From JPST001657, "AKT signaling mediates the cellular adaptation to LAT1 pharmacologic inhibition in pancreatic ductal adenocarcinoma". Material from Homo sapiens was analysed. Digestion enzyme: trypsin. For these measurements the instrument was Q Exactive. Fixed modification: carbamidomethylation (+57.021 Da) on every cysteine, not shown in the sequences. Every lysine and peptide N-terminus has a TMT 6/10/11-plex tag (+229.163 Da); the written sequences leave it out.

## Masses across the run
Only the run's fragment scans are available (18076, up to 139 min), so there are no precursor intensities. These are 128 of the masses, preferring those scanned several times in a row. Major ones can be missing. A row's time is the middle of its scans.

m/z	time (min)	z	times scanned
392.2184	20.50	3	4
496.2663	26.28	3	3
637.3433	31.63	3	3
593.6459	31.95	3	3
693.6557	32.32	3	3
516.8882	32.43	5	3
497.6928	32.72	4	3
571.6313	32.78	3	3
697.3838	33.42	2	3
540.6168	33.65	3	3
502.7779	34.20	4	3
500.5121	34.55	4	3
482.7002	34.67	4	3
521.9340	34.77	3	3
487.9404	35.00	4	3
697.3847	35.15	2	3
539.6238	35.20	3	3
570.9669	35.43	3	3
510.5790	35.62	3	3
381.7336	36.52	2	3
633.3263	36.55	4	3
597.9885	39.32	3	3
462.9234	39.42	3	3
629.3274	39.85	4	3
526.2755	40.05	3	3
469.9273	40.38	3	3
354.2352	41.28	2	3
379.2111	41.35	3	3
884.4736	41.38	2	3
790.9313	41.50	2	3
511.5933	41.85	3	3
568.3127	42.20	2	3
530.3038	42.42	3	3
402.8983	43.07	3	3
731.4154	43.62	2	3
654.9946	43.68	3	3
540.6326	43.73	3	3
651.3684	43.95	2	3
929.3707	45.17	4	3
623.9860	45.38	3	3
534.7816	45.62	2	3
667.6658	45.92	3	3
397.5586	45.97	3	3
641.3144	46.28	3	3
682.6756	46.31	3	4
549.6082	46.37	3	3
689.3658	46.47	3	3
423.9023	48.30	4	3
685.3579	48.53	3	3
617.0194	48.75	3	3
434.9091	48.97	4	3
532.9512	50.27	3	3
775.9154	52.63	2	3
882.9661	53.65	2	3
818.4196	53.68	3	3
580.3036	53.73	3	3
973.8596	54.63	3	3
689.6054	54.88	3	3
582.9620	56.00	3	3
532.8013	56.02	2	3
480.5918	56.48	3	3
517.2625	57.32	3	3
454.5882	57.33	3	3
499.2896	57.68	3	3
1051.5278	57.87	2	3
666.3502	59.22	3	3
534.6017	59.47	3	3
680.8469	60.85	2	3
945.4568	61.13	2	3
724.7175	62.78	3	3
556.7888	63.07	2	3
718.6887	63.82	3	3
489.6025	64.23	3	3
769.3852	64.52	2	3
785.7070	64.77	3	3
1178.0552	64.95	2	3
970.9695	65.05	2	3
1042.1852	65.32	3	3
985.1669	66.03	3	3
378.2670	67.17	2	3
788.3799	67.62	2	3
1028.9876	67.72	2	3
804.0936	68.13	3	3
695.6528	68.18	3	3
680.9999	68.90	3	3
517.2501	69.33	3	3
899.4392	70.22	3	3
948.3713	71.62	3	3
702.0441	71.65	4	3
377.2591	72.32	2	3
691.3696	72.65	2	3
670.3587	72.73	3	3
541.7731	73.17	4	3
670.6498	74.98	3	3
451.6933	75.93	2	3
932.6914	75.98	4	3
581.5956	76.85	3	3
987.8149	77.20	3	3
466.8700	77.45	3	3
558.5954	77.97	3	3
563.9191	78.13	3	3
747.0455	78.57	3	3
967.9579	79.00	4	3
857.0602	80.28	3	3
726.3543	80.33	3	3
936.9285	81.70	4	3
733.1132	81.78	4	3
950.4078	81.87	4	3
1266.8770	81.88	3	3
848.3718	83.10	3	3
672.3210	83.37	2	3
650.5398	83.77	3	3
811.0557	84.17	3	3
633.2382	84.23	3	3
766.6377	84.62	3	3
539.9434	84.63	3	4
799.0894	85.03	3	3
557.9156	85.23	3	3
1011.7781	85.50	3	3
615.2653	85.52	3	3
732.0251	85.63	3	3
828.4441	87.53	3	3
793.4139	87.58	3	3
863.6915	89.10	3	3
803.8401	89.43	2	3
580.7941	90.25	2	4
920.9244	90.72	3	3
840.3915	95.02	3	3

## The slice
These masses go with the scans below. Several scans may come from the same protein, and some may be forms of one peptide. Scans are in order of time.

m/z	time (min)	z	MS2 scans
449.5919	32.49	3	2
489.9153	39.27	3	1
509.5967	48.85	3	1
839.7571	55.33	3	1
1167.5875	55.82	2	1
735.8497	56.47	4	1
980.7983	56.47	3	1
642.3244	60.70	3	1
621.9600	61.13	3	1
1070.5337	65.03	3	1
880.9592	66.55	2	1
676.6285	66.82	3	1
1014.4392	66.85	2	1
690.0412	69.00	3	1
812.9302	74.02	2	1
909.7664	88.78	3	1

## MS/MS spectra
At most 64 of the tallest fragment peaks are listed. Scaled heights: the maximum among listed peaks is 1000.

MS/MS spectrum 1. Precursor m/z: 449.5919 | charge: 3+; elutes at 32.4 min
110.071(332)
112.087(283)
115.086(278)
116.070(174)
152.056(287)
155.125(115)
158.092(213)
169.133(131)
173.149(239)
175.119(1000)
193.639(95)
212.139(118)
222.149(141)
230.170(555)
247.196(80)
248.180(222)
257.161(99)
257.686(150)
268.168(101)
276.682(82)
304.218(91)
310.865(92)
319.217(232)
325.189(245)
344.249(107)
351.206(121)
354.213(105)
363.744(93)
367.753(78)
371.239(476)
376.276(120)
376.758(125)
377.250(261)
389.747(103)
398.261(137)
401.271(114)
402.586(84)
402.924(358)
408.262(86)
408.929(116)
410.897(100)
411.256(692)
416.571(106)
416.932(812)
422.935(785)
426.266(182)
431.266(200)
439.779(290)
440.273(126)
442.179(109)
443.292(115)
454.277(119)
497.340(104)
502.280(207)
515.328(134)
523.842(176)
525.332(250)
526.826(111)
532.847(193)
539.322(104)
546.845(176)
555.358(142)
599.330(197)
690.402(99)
Peak assignments: 175.12 is y1, 371.24 is y3, 193.64 is b1++, 443.29 is b2, 222.15 is b2++, 398.26 is b5++, 158.09 is y1-NH3, 257.16 is y2-NH3, 354.21 is y3-NH3, 454.28 is y4-H3PO4, 426.27 is b2-NH3, 525.33 is b3-NH3, 389.75 is b5-NH3++, 439.78 is b6-H3PO4++, 416.93 is prec-H3PO4+++, 112.09 is R-NH3 immonium, 230.17 is whole tag
Peptide candidates: {"RGVPRT[+79.9663]PVR": "99%"}

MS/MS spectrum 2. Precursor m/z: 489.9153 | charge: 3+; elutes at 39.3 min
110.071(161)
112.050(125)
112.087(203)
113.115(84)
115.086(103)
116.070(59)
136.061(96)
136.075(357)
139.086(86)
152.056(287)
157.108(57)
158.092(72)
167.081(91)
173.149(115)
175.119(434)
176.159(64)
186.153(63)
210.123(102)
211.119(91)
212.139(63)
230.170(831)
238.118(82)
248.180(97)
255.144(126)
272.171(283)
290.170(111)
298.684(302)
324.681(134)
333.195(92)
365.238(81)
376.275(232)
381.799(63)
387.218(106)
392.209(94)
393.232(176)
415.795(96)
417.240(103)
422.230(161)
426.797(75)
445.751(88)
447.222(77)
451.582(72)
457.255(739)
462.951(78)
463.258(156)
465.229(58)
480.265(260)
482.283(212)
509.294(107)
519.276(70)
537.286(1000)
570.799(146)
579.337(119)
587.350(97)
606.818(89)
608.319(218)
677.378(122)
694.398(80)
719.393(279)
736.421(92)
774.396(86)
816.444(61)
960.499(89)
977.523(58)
Peak assignments: 175.12 is y1, 272.17 is y2, 298.68 is y5++, 393.23 is b1, 480.27 is b2, 537.29 is b3, 157.11 is y1-H2O, 158.09 is y1-NH3, 255.14 is y2-NH3, 482.28 is y4-NH3, 579.34 is y5-NH3, 290.17 is y5-NH3++, 333.20 is y6-H3PO4++, 736.42 is y7-H3PO4, 417.24 is y8-H3PO4++, 445.75 is y9-H3PO4++, 977.52 is y10-H3PO4, 519.28 is b3-H2O, 774.40 is b6-H3PO4, 365.24 is a1, 509.29 is a3, 457.26 is prec-H3PO4+++, 112.09 is R-NH3 immonium, 136.08 is Y immonium, 230.17 is whole tag
Peptide candidates: {"YSGPAS[+79.9663]PARPR": "99%"}

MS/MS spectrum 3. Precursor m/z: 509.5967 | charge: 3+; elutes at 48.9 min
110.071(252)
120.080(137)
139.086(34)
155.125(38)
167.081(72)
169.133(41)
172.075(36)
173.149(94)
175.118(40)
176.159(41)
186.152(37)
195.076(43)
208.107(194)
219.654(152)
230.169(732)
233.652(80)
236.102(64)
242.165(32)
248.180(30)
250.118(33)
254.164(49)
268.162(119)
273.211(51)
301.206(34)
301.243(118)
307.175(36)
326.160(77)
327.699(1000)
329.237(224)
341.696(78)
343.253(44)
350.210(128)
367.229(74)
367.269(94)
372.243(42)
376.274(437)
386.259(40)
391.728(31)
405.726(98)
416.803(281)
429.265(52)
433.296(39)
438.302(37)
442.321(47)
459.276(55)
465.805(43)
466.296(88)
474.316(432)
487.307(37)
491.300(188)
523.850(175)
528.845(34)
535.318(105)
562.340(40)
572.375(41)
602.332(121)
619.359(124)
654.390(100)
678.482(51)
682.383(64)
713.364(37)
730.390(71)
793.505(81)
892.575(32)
Peak assignments: 376.27 is y1, 491.30 is y2, 619.36 is y3, 329.24 is b1, 466.30 is b2, 233.65 is b2++, 602.33 is y3-NH3, 730.39 is y4-NH3, 535.32 is b3-H3PO4, 268.16 is b3-H3PO4++, 682.38 is b4-H3PO4, 341.70 is b4-H3PO4++, 405.73 is b5-H3PO4++, 301.24 is a1, 438.30 is a2, 110.07 is H immonium, 120.08 is F immonium, 230.17 is whole tag
Peptide candidates: {"VHS[+79.9663]FQQDK": "99%"}

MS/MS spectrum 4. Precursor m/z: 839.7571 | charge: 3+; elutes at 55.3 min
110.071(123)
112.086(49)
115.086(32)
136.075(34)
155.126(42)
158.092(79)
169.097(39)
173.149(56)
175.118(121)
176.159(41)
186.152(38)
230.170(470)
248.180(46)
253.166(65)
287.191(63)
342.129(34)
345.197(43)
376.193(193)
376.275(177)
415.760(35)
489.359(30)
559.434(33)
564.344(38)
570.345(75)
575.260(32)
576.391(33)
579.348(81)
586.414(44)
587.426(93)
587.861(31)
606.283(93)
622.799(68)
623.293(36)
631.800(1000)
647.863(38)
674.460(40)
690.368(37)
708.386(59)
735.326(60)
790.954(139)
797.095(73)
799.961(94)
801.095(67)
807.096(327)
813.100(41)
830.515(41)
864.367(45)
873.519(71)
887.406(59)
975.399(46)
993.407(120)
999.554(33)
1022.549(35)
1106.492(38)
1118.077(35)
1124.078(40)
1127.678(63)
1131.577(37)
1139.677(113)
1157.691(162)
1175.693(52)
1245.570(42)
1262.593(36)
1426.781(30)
Peak assignments: 175.12 is y1, 376.19 is y4, 606.28 is y6, 735.33 is y7, 864.37 is y8, 993.41 is y9, 575.26 is y10++, 1262.59 is y11, 631.80 is y11++, 587.43 is b1, 674.46 is b2, 158.09 is y1-NH3, 975.40 is y9-H2O, 1245.57 is y11-NH3, 622.80 is y11-H2O++, 623.29 is y11-NH3++, 830.52 is b4-H3PO4, 415.76 is b4-H3PO4++, 1157.69 is b7-H3PO4, 579.35 is b7-H3PO4++, 1022.55 is b14-H3PO4++, 559.43 is a1, 807.10 is prec-H3PO4+++, 112.09 is R-NH3 immonium, 230.17 is whole tag
Peptide candidates: {"KSSS[+79.9663]LVDIREEETEGGSR": "50%", "KSS[+79.9663]SLVDIREEETEGGSR": "45%"}
The doubt is over which residue is modified.

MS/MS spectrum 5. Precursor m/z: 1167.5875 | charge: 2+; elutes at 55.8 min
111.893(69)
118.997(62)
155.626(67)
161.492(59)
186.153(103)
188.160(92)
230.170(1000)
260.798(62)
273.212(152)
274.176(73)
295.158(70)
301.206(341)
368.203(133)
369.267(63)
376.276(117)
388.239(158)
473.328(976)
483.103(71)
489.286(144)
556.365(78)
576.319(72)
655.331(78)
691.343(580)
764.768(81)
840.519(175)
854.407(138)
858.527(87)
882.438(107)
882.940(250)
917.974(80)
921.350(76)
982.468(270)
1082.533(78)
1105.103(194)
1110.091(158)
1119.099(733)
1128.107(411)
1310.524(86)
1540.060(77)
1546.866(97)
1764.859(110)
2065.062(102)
Peak assignments: 376.28 is y1, 473.33 is y2, 301.21 is b1, 388.24 is b2, 489.29 is b3, 576.32 is b4, 691.34 is b5, 854.41 is b6, 982.47 is b7, 556.37 is y3-H3PO4, 840.52 is y5-H3PO4, 882.44 is b14-H3PO4++, 273.21 is a1, 230.17 is whole tag
Peptide candidates: {"ASTSDYQVISDRQT[+79.9663]PK": "90%", "ASTSDYQVIS[+79.9663]DRQTPK": "10%"}
The doubt is over which residue is modified.

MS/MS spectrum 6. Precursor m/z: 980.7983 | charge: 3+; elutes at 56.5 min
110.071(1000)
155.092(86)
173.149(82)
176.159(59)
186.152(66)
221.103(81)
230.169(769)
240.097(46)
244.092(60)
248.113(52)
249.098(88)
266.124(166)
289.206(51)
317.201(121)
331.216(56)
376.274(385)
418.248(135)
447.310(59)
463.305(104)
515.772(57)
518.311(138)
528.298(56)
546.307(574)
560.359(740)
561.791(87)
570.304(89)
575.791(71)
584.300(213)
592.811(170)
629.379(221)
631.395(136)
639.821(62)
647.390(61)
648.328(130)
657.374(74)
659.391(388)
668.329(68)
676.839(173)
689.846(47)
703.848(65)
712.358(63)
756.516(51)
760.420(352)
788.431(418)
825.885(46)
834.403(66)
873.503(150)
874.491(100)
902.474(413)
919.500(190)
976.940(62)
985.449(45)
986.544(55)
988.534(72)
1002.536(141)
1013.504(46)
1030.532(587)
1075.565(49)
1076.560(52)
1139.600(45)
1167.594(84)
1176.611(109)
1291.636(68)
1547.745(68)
Peak assignments: 376.27 is y1, 463.31 is y2, 560.36 is y3, 317.20 is b1, 418.25 is b2, 546.31 is b3, 659.39 is b4, 788.43 is b5, 902.47 is b6, 1030.53 is b7, 1167.59 is b8, 584.30 is b8++, 648.33 is b9++, 676.84 is b10++, 712.36 is b11++, 985.45 is b16++, 629.38 is y4-H3PO4, 760.42 is y5-H3PO4, 873.50 is y6-H3PO4, 988.53 is y7-H3PO4, 1075.57 is y8-H3PO4, 1176.61 is y9-H3PO4, 1291.64 is y10-H3PO4, 1547.75 is y13-H3PO4, 528.30 is b3-H2O, 1013.50 is b7-NH3, 575.79 is b8-NH3++, 639.82 is b9-NH3++, 668.33 is b10-NH3++, 703.85 is b11-NH3++, 976.94 is b16-NH3++, 289.21 is a1, 518.31 is a3, 631.40 is a4, 1002.54 is a7, 1139.60 is a8, 244.09 is internal-EN, 266.12 is internal-QH, 110.07 is H immonium, 230.17 is whole tag, 1076.56 is y8-H3PO4 iso1
Peptide candidates: {"STQIENQHQGAQDTSDLMS[+79.9663]PSK": "99%"}

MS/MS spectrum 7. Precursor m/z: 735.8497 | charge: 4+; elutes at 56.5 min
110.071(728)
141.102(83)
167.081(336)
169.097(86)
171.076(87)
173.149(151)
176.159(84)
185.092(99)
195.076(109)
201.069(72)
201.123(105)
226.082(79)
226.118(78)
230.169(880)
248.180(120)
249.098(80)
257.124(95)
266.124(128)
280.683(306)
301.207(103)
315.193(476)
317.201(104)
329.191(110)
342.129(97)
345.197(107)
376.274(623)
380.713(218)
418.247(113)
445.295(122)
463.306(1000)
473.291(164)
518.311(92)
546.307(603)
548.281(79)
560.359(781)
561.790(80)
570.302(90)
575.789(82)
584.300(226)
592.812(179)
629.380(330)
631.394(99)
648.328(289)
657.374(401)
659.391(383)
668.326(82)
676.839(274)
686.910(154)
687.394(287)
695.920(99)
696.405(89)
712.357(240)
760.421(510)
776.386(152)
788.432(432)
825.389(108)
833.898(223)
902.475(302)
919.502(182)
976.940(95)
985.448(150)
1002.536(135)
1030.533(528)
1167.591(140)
Same neutral mass as scan 6, in a different charge state and at about the same time. Recurring here: scan 6's b8++, b9++, b10++, b11++, b16++, y1, y2 and y3.
Peak assignments: 376.27 is y1, 463.31 is y2, 560.36 is y3, 280.68 is y3++, 317.20 is b1, 418.25 is b2, 546.31 is b3, 659.39 is b4, 788.43 is b5, 902.48 is b6, 1030.53 is b7, 1167.59 is b8, 584.30 is b8++, 648.33 is b9++, 676.84 is b10++, 712.36 is b11++, 776.39 is b12++, 833.90 is b13++, 985.45 is b16++, 445.30 is y2-H2O, 629.38 is y4-H3PO4, 315.19 is y4-H3PO4++, 760.42 is y5-H3PO4, 380.71 is y5-H3PO4++, 575.79 is b8-NH3++, 668.33 is b10-NH3++, 825.39 is b13-NH3++, 976.94 is b16-NH3++, 518.31 is a3, 631.39 is a4, 1002.54 is a7, 167.08 is internal-PS-H2O, 185.09 is internal-PS, 257.12 is internal-QGA, 266.12 is internal-QH, 110.07 is H immonium, 230.17 is whole tag
Peptide candidates: {"STQIENQHQGAQDTSDLMS[+79.9663]PSK": "99%"}

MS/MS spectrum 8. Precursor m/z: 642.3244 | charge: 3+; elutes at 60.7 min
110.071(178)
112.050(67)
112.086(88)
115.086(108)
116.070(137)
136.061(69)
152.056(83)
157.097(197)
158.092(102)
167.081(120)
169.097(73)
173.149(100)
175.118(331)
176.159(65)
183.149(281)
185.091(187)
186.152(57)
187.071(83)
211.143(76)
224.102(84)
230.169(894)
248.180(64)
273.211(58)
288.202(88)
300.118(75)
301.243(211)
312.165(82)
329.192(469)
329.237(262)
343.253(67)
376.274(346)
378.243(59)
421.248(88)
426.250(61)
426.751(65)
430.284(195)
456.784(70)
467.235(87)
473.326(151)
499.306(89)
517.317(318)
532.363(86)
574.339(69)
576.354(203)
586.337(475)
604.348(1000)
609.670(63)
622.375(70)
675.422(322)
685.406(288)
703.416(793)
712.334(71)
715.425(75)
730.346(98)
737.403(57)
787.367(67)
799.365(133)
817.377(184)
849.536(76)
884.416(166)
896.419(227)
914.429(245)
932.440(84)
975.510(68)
Peak assignments: 175.12 is y1, 329.19 is y3, 329.24 is b1, 430.28 is b2, 517.32 is b3, 604.35 is b4, 703.42 is b5, 158.09 is y1-NH3, 312.17 is y3-NH3, 730.35 is y8-H3PO4, 817.38 is y9-H3PO4, 914.43 is y10-H3PO4, 499.31 is b3-H2O, 586.34 is b4-H2O, 685.41 is b5-H2O, 301.24 is a1, 576.35 is a4, 675.42 is a5, 157.10 is internal-PS-CO, 167.08 is internal-PS-H2O, 183.15 is internal-PL-CO, 185.09 is internal-PS, 211.14 is internal-PL, 112.09 is R-NH3 immonium, 230.17 is whole tag
Peptide candidates: {"VTSSVPLPSGSTSS[+79.9663]PGR": "60%", "VTSSVPLPSGSTS[+79.9663]SPGR": "10%", "VTSSVPLPSGS[+79.9663]TSSPGR": "10%", "VTSSVPLPSGST[+79.9663]SSPGR": "10%"}
The doubt is over which residue is modified.

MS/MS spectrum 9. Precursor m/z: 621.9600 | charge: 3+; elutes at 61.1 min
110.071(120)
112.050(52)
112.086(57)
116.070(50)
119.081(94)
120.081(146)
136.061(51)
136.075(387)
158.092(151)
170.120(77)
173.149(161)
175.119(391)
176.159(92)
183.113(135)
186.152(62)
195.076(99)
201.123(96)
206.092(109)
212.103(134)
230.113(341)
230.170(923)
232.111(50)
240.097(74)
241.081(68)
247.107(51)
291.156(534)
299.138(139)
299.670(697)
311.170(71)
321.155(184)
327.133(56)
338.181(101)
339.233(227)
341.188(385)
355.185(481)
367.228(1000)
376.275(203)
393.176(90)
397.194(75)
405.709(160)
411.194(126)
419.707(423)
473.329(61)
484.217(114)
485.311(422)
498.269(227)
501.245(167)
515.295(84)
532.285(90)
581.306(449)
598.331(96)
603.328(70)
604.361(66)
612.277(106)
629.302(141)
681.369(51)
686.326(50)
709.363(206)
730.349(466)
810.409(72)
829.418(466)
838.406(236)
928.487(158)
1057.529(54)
Peak assignments: 175.12 is y1, 338.18 is y2, 501.25 is y3, 629.30 is y4, 730.35 is y5, 829.42 is y6, 928.49 is y7, 1057.53 is y8, 367.23 is b1, 498.27 is b2, 158.09 is y1-NH3, 321.16 is y2-NH3, 484.22 is y3-NH3, 612.28 is y4-NH3, 581.31 is b3-H3PO4, 291.16 is b3-H3PO4++, 709.36 is b4-H3PO4, 355.19 is b4-H3PO4++, 838.41 is b5-H3PO4, 419.71 is b5-H3PO4++, 339.23 is a1, 183.11 is internal-VT-H2O, 201.12 is internal-VT, 212.10 is internal-TQ-H2O, 230.11 is internal-TQ, 299.14 is internal-YY-CO, 327.13 is internal-YY, 393.18 is internal-TQY, 110.07 is H immonium, 112.09 is R-NH3 immonium, 136.08 is Y immonium, 230.17 is whole tag
Peptide candidates: {"HMT[+79.9663]QEVVTQYYR": "99%"}

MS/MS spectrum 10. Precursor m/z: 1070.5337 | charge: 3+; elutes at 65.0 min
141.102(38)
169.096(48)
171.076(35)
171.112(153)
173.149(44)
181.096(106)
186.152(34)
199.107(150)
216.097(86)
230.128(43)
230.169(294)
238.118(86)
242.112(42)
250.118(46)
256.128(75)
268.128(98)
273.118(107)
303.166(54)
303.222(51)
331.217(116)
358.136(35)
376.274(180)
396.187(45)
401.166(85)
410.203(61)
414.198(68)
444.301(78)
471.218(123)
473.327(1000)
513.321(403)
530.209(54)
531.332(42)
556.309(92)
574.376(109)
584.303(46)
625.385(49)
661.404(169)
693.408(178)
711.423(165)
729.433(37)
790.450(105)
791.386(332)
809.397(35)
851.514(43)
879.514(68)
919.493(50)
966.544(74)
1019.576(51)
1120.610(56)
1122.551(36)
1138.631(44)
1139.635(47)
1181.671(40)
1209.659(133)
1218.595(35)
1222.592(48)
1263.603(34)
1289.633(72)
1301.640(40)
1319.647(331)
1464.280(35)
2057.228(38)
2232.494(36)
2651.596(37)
Peak assignments: 376.27 is y1, 473.33 is y2, 574.38 is y3, 661.40 is y4, 790.45 is y5, 919.49 is y6, 1222.59 is y9, 1319.65 is y10, 331.22 is b1, 444.30 is b2, 809.40 is b5, 1301.64 is y10-H2O, 513.32 is b3-H3PO4, 711.42 is b5-H3PO4, 791.39 is b5-H2O, 879.51 is b7-H3PO4, 966.54 is b8-H3PO4, 1138.63 is b10-H3PO4, 1218.60 is b10-H2O, 1209.66 is b11-H3PO4, 1289.63 is b11-H2O, 303.22 is a1, 141.10 is internal-PA-CO, 169.10 is internal-PA, 171.11 is internal-GI, 181.10 is internal-PT-H2O, 199.11 is internal-PT, 216.10 is internal-SQ, 238.12 is internal-PAS-H2O, 256.13 is internal-PAS, 273.12 is internal-SQG, 401.17 is internal-PTSD, 414.20 is internal-PTSQ, 471.22 is internal-PTSQG, 530.21 is internal-PTSDE, 584.30 is internal-PTSQGI, 230.17 is whole tag, 1139.64 is b10-H3PO4 iso1
Peptide candidates: {"TLS[+79.9663]PTPASATAPTSQGIPTSDEESTPK": "60%", "TLSPT[+79.9663]PASATAPTSQGIPTSDEESTPK": "40%"}
The doubt is over which residue is modified.

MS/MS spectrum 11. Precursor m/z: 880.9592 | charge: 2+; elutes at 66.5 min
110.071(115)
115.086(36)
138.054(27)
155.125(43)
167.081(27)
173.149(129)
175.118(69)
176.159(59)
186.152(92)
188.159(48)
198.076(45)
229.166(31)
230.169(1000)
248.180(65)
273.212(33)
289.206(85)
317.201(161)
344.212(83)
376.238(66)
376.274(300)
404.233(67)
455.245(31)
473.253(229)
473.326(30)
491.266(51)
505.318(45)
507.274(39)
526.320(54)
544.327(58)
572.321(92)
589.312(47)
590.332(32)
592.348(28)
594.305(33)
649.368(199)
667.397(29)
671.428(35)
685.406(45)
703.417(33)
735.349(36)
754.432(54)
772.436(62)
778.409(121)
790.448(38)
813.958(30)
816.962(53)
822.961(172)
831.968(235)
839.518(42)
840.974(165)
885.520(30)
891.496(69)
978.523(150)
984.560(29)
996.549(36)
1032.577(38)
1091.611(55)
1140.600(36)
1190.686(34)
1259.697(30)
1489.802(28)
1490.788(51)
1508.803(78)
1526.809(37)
Peak assignments: 376.27 is y1, 505.32 is y2, 592.35 is y3, 649.37 is y4, 778.41 is y5, 891.50 is y6, 978.52 is y7, 1091.61 is y8, 1190.69 is y9, 317.20 is b1, 404.23 is b2, 1259.70 is y10-H3PO4, 473.25 is b3-H3PO4, 572.32 is b4-H3PO4, 685.41 is b5-H3PO4, 772.44 is b6-H3PO4, 885.52 is b7-H3PO4, 289.21 is a1, 376.24 is a2, 831.97 is prec-H3PO4++, 230.17 is whole tag
Peptide candidates: {"SSS[+79.9663]VLSLEGSEK": "90%", "SSSVLS[+79.9663]LEGSEK": "10%"}
The doubt is over which residue is modified.

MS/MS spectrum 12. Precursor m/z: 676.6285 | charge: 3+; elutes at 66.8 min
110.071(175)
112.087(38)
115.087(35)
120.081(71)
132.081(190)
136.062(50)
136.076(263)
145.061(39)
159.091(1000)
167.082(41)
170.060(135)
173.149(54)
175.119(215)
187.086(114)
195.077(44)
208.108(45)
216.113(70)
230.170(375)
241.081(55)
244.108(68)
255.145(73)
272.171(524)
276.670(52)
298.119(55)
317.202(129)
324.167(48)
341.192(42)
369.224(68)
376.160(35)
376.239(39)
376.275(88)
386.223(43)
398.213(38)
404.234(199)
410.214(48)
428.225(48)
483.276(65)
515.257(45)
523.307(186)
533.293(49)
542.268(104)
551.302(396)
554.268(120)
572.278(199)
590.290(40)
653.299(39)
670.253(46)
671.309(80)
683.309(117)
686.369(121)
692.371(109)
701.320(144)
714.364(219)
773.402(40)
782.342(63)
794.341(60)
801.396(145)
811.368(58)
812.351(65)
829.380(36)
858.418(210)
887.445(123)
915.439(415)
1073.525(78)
Peak assignments: 175.12 is y1, 272.17 is y2, 670.25 is y6, 317.20 is b1, 404.23 is b2, 551.30 is b3, 714.36 is b4, 801.40 is b5, 858.42 is b6, 915.44 is b7, 255.15 is y2-NH3, 341.19 is y3-H3PO4, 428.23 is y4-H3PO4, 515.26 is y5-H3PO4, 572.28 is y6-H3PO4, 701.32 is y7-H3PO4, 829.38 is y8-H3PO4, 386.22 is b2-H2O, 533.29 is b3-H2O, 376.24 is a2, 523.31 is a3, 686.37 is a4, 773.40 is a5, 887.45 is a7, 145.06 is internal-SG, 216.11 is internal-GW-CO, 244.11 is internal-GW, 112.09 is R-NH3 immonium, 120.08 is F immonium, 136.08 is Y immonium, 159.09 is W immonium, 230.17 is whole tag
Peptide candidates: {"SSFYSGGWQEGSSS[+79.9663]PR": "98%"}

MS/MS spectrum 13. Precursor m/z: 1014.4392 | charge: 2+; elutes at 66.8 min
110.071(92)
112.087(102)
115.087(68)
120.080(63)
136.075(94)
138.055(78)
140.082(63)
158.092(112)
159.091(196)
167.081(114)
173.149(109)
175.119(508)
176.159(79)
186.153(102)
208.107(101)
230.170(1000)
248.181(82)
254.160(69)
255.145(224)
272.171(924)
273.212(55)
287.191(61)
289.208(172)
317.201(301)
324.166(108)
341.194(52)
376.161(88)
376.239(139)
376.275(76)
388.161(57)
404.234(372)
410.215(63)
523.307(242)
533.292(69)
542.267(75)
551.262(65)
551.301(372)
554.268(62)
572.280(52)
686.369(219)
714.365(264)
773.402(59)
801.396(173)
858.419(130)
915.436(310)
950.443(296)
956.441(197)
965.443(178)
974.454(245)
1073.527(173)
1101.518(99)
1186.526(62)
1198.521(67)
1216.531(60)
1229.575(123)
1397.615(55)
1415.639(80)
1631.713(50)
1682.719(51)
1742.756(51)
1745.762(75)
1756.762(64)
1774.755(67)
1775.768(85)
Same neutral mass as scan 12, in a different charge state and at about the same time. Shared peaks include that scan's b2, b3, b4, b5, b6, b7, y1 and y2.
Peak assignments: 175.12 is y1, 272.17 is y2, 317.20 is b1, 404.23 is b2, 551.30 is b3, 714.37 is b4, 801.40 is b5, 858.42 is b6, 915.44 is b7, 1101.52 is b8, 1229.58 is b9, 1415.64 is b11, 158.09 is y1-NH3, 254.16 is y2-H2O, 255.15 is y2-NH3, 341.19 is y3-H3PO4, 572.28 is y6-H3PO4, 1216.53 is y12-H3PO4, 533.29 is b3-H2O, 289.21 is a1, 376.24 is a2, 523.31 is a3, 686.37 is a4, 773.40 is a5, 1073.53 is a8, 965.44 is prec-H3PO4++, 388.16 is internal-SGGW, 112.09 is R-NH3 immonium, 120.08 is F immonium, 136.08 is Y immonium, 159.09 is W immonium, 230.17 is whole tag
Peptide candidates: {"SSFYSGGWQEGSSS[+79.9663]PR": "95%"}

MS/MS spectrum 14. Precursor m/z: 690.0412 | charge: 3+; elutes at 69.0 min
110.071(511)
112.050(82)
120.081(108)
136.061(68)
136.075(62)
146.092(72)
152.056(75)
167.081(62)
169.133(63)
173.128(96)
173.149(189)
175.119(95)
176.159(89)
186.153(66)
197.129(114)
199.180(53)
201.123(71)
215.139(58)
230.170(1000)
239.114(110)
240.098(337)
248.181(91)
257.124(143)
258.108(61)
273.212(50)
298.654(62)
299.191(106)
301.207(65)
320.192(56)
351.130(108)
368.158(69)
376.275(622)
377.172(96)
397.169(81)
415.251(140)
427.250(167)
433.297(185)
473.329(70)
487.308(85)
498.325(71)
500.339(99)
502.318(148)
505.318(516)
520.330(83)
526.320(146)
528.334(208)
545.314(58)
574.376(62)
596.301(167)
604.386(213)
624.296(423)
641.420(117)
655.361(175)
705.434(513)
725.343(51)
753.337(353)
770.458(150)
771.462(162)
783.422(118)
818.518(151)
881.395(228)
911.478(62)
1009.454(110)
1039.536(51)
Peak assignments: 376.28 is y1, 505.32 is y2, 604.39 is y3, 705.43 is y4, 818.52 is y5, 397.17 is b1, 624.30 is b3, 753.34 is b4, 881.40 is b5, 1009.45 is b6, 487.31 is y2-H2O, 427.25 is b2-H3PO4, 526.32 is b3-H3PO4, 655.36 is b4-H3PO4, 783.42 is b5-H3PO4, 911.48 is b6-H3PO4, 1039.54 is b7-H3PO4, 596.30 is a3, 725.34 is a4, 173.13 is internal-TV-CO, 197.13 is internal-IT-H2O, 201.12 is internal-TV, 215.14 is internal-IT, 240.10 is internal-EQ-H2O, 257.12 is internal-QQ, 258.11 is internal-EQ, 230.17 is whole tag
Peptide candidates: {"S[+79.9663]QVEQQQLITVEK": "99%"}

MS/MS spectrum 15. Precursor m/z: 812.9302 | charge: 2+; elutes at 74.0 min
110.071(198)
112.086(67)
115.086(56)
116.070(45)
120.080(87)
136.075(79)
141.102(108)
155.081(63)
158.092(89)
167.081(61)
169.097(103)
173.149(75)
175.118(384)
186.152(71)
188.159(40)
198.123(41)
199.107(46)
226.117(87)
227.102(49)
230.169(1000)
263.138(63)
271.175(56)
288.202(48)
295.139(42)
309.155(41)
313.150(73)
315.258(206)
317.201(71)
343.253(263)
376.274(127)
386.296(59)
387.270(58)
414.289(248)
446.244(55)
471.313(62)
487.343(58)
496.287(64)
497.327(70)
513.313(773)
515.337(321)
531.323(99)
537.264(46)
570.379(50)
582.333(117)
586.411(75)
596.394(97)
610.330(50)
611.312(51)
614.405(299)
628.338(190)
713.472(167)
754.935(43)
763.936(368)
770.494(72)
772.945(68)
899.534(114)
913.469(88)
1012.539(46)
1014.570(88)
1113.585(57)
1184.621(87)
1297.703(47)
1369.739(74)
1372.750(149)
Peak assignments: 175.12 is y1, 288.20 is y2, 387.27 is y3, 343.25 is b1, 414.29 is b2, 515.34 is b3, 614.41 is b4, 713.47 is b5, 770.49 is b6, 899.53 is b7, 1014.57 is b8, 158.09 is y1-NH3, 271.18 is y2-NH3, 513.31 is y5-H3PO4, 628.34 is y6-H3PO4, 913.47 is y9-H3PO4, 1012.54 is y10-H3PO4, 1113.59 is y11-H3PO4, 1184.62 is y12-H3PO4, 497.33 is b3-H2O, 596.39 is b4-H2O, 315.26 is a1, 386.30 is a2, 487.34 is a3, 586.41 is a4, 763.94 is prec-H3PO4++, 112.09 is R-NH3 immonium, 230.17 is whole tag
Peptide candidates: {"LATVVGEN[+0.9840]GS[+79.9663]VLR": "90%"}

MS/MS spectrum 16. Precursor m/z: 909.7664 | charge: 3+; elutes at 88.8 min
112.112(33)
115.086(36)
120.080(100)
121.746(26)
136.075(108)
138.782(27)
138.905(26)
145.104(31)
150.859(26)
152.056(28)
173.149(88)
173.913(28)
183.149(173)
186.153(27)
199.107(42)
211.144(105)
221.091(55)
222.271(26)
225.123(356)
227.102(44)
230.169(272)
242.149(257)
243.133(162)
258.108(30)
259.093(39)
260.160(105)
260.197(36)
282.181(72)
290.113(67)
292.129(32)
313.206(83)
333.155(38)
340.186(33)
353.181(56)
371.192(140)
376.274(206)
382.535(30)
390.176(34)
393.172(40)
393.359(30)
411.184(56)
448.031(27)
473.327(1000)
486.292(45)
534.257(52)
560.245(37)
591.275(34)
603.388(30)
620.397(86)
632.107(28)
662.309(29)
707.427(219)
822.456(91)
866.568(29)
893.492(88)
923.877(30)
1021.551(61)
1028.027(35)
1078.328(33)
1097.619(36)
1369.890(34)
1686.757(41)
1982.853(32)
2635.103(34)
Peak assignments: no ion series assigned
Peptide candidates: no confident match

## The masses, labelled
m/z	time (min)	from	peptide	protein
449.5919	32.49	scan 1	RGVPRT[+79.9663]PVR	TICRR
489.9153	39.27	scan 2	YSGPAS[+79.9663]PARPR	ATAD2
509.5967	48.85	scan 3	VHS[+79.9663]FQQDK	TICRR
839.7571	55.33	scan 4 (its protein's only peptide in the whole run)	KSSS[+79.9663]LVDIREEETEGGSR (site uncertain)	ALS2 (rests on one peptide)
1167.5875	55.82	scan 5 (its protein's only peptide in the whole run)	ASTSDYQVISDRQT[+79.9663]PK (site uncertain)	NUP35 (rests on one peptide)
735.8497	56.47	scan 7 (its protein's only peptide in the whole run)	STQIENQHQGAQDTSDLMS[+79.9663]PSK	INTS10 (rests on one peptide)
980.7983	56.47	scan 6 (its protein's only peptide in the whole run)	STQIENQHQGAQDTSDLMS[+79.9663]PSK	INTS10 (rests on one peptide)
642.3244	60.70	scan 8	VTSSVPLPSGSTSS[+79.9663]PGR (site uncertain)	SNX17
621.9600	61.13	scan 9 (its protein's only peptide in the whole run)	HMT[+79.9663]QEVVTQYYR	NLK (rests on one peptide)
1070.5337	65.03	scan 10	TLS[+79.9663]PTPASATAPTSQGIPTSDEESTPK (site uncertain)	INCENP
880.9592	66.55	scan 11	SSS[+79.9663]VLSLEGSEK (site uncertain)	PLEKHG3
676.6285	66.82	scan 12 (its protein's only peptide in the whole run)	SSFYSGGWQEGSSS[+79.9663]PR	ZBTB8A (rests on one peptide)
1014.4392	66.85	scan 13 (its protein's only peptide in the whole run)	SSFYSGGWQEGSSS[+79.9663]PR	ZBTB8A (rests on one peptide)
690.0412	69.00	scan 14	S[+79.9663]QVEQQQLITVEK	ATAD2
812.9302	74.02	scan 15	LATVVGEN[+0.9840]GS[+79.9663]VLR	INCENP
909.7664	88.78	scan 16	unknown	-

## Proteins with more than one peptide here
- Scans 1 and 3: 2 peptides of Treslin (TICRR, Q7Z2Z1). These scans cover residues 561-569 and 1043-1050 of its 1910 residues.
- Scans 2 and 14: 2 peptides of ATPase family AAA domain-containing protein 2 (ATAD2, Q6PL18). These scans cover residues 322-332 and 1302-1314 of its 1390 residues.
- Scans 10 and 15: 2 peptides of Inner centromere protein (INCENP, Q9NQS7). These scans cover residues 110-122 and 195-221 of its 918 residues.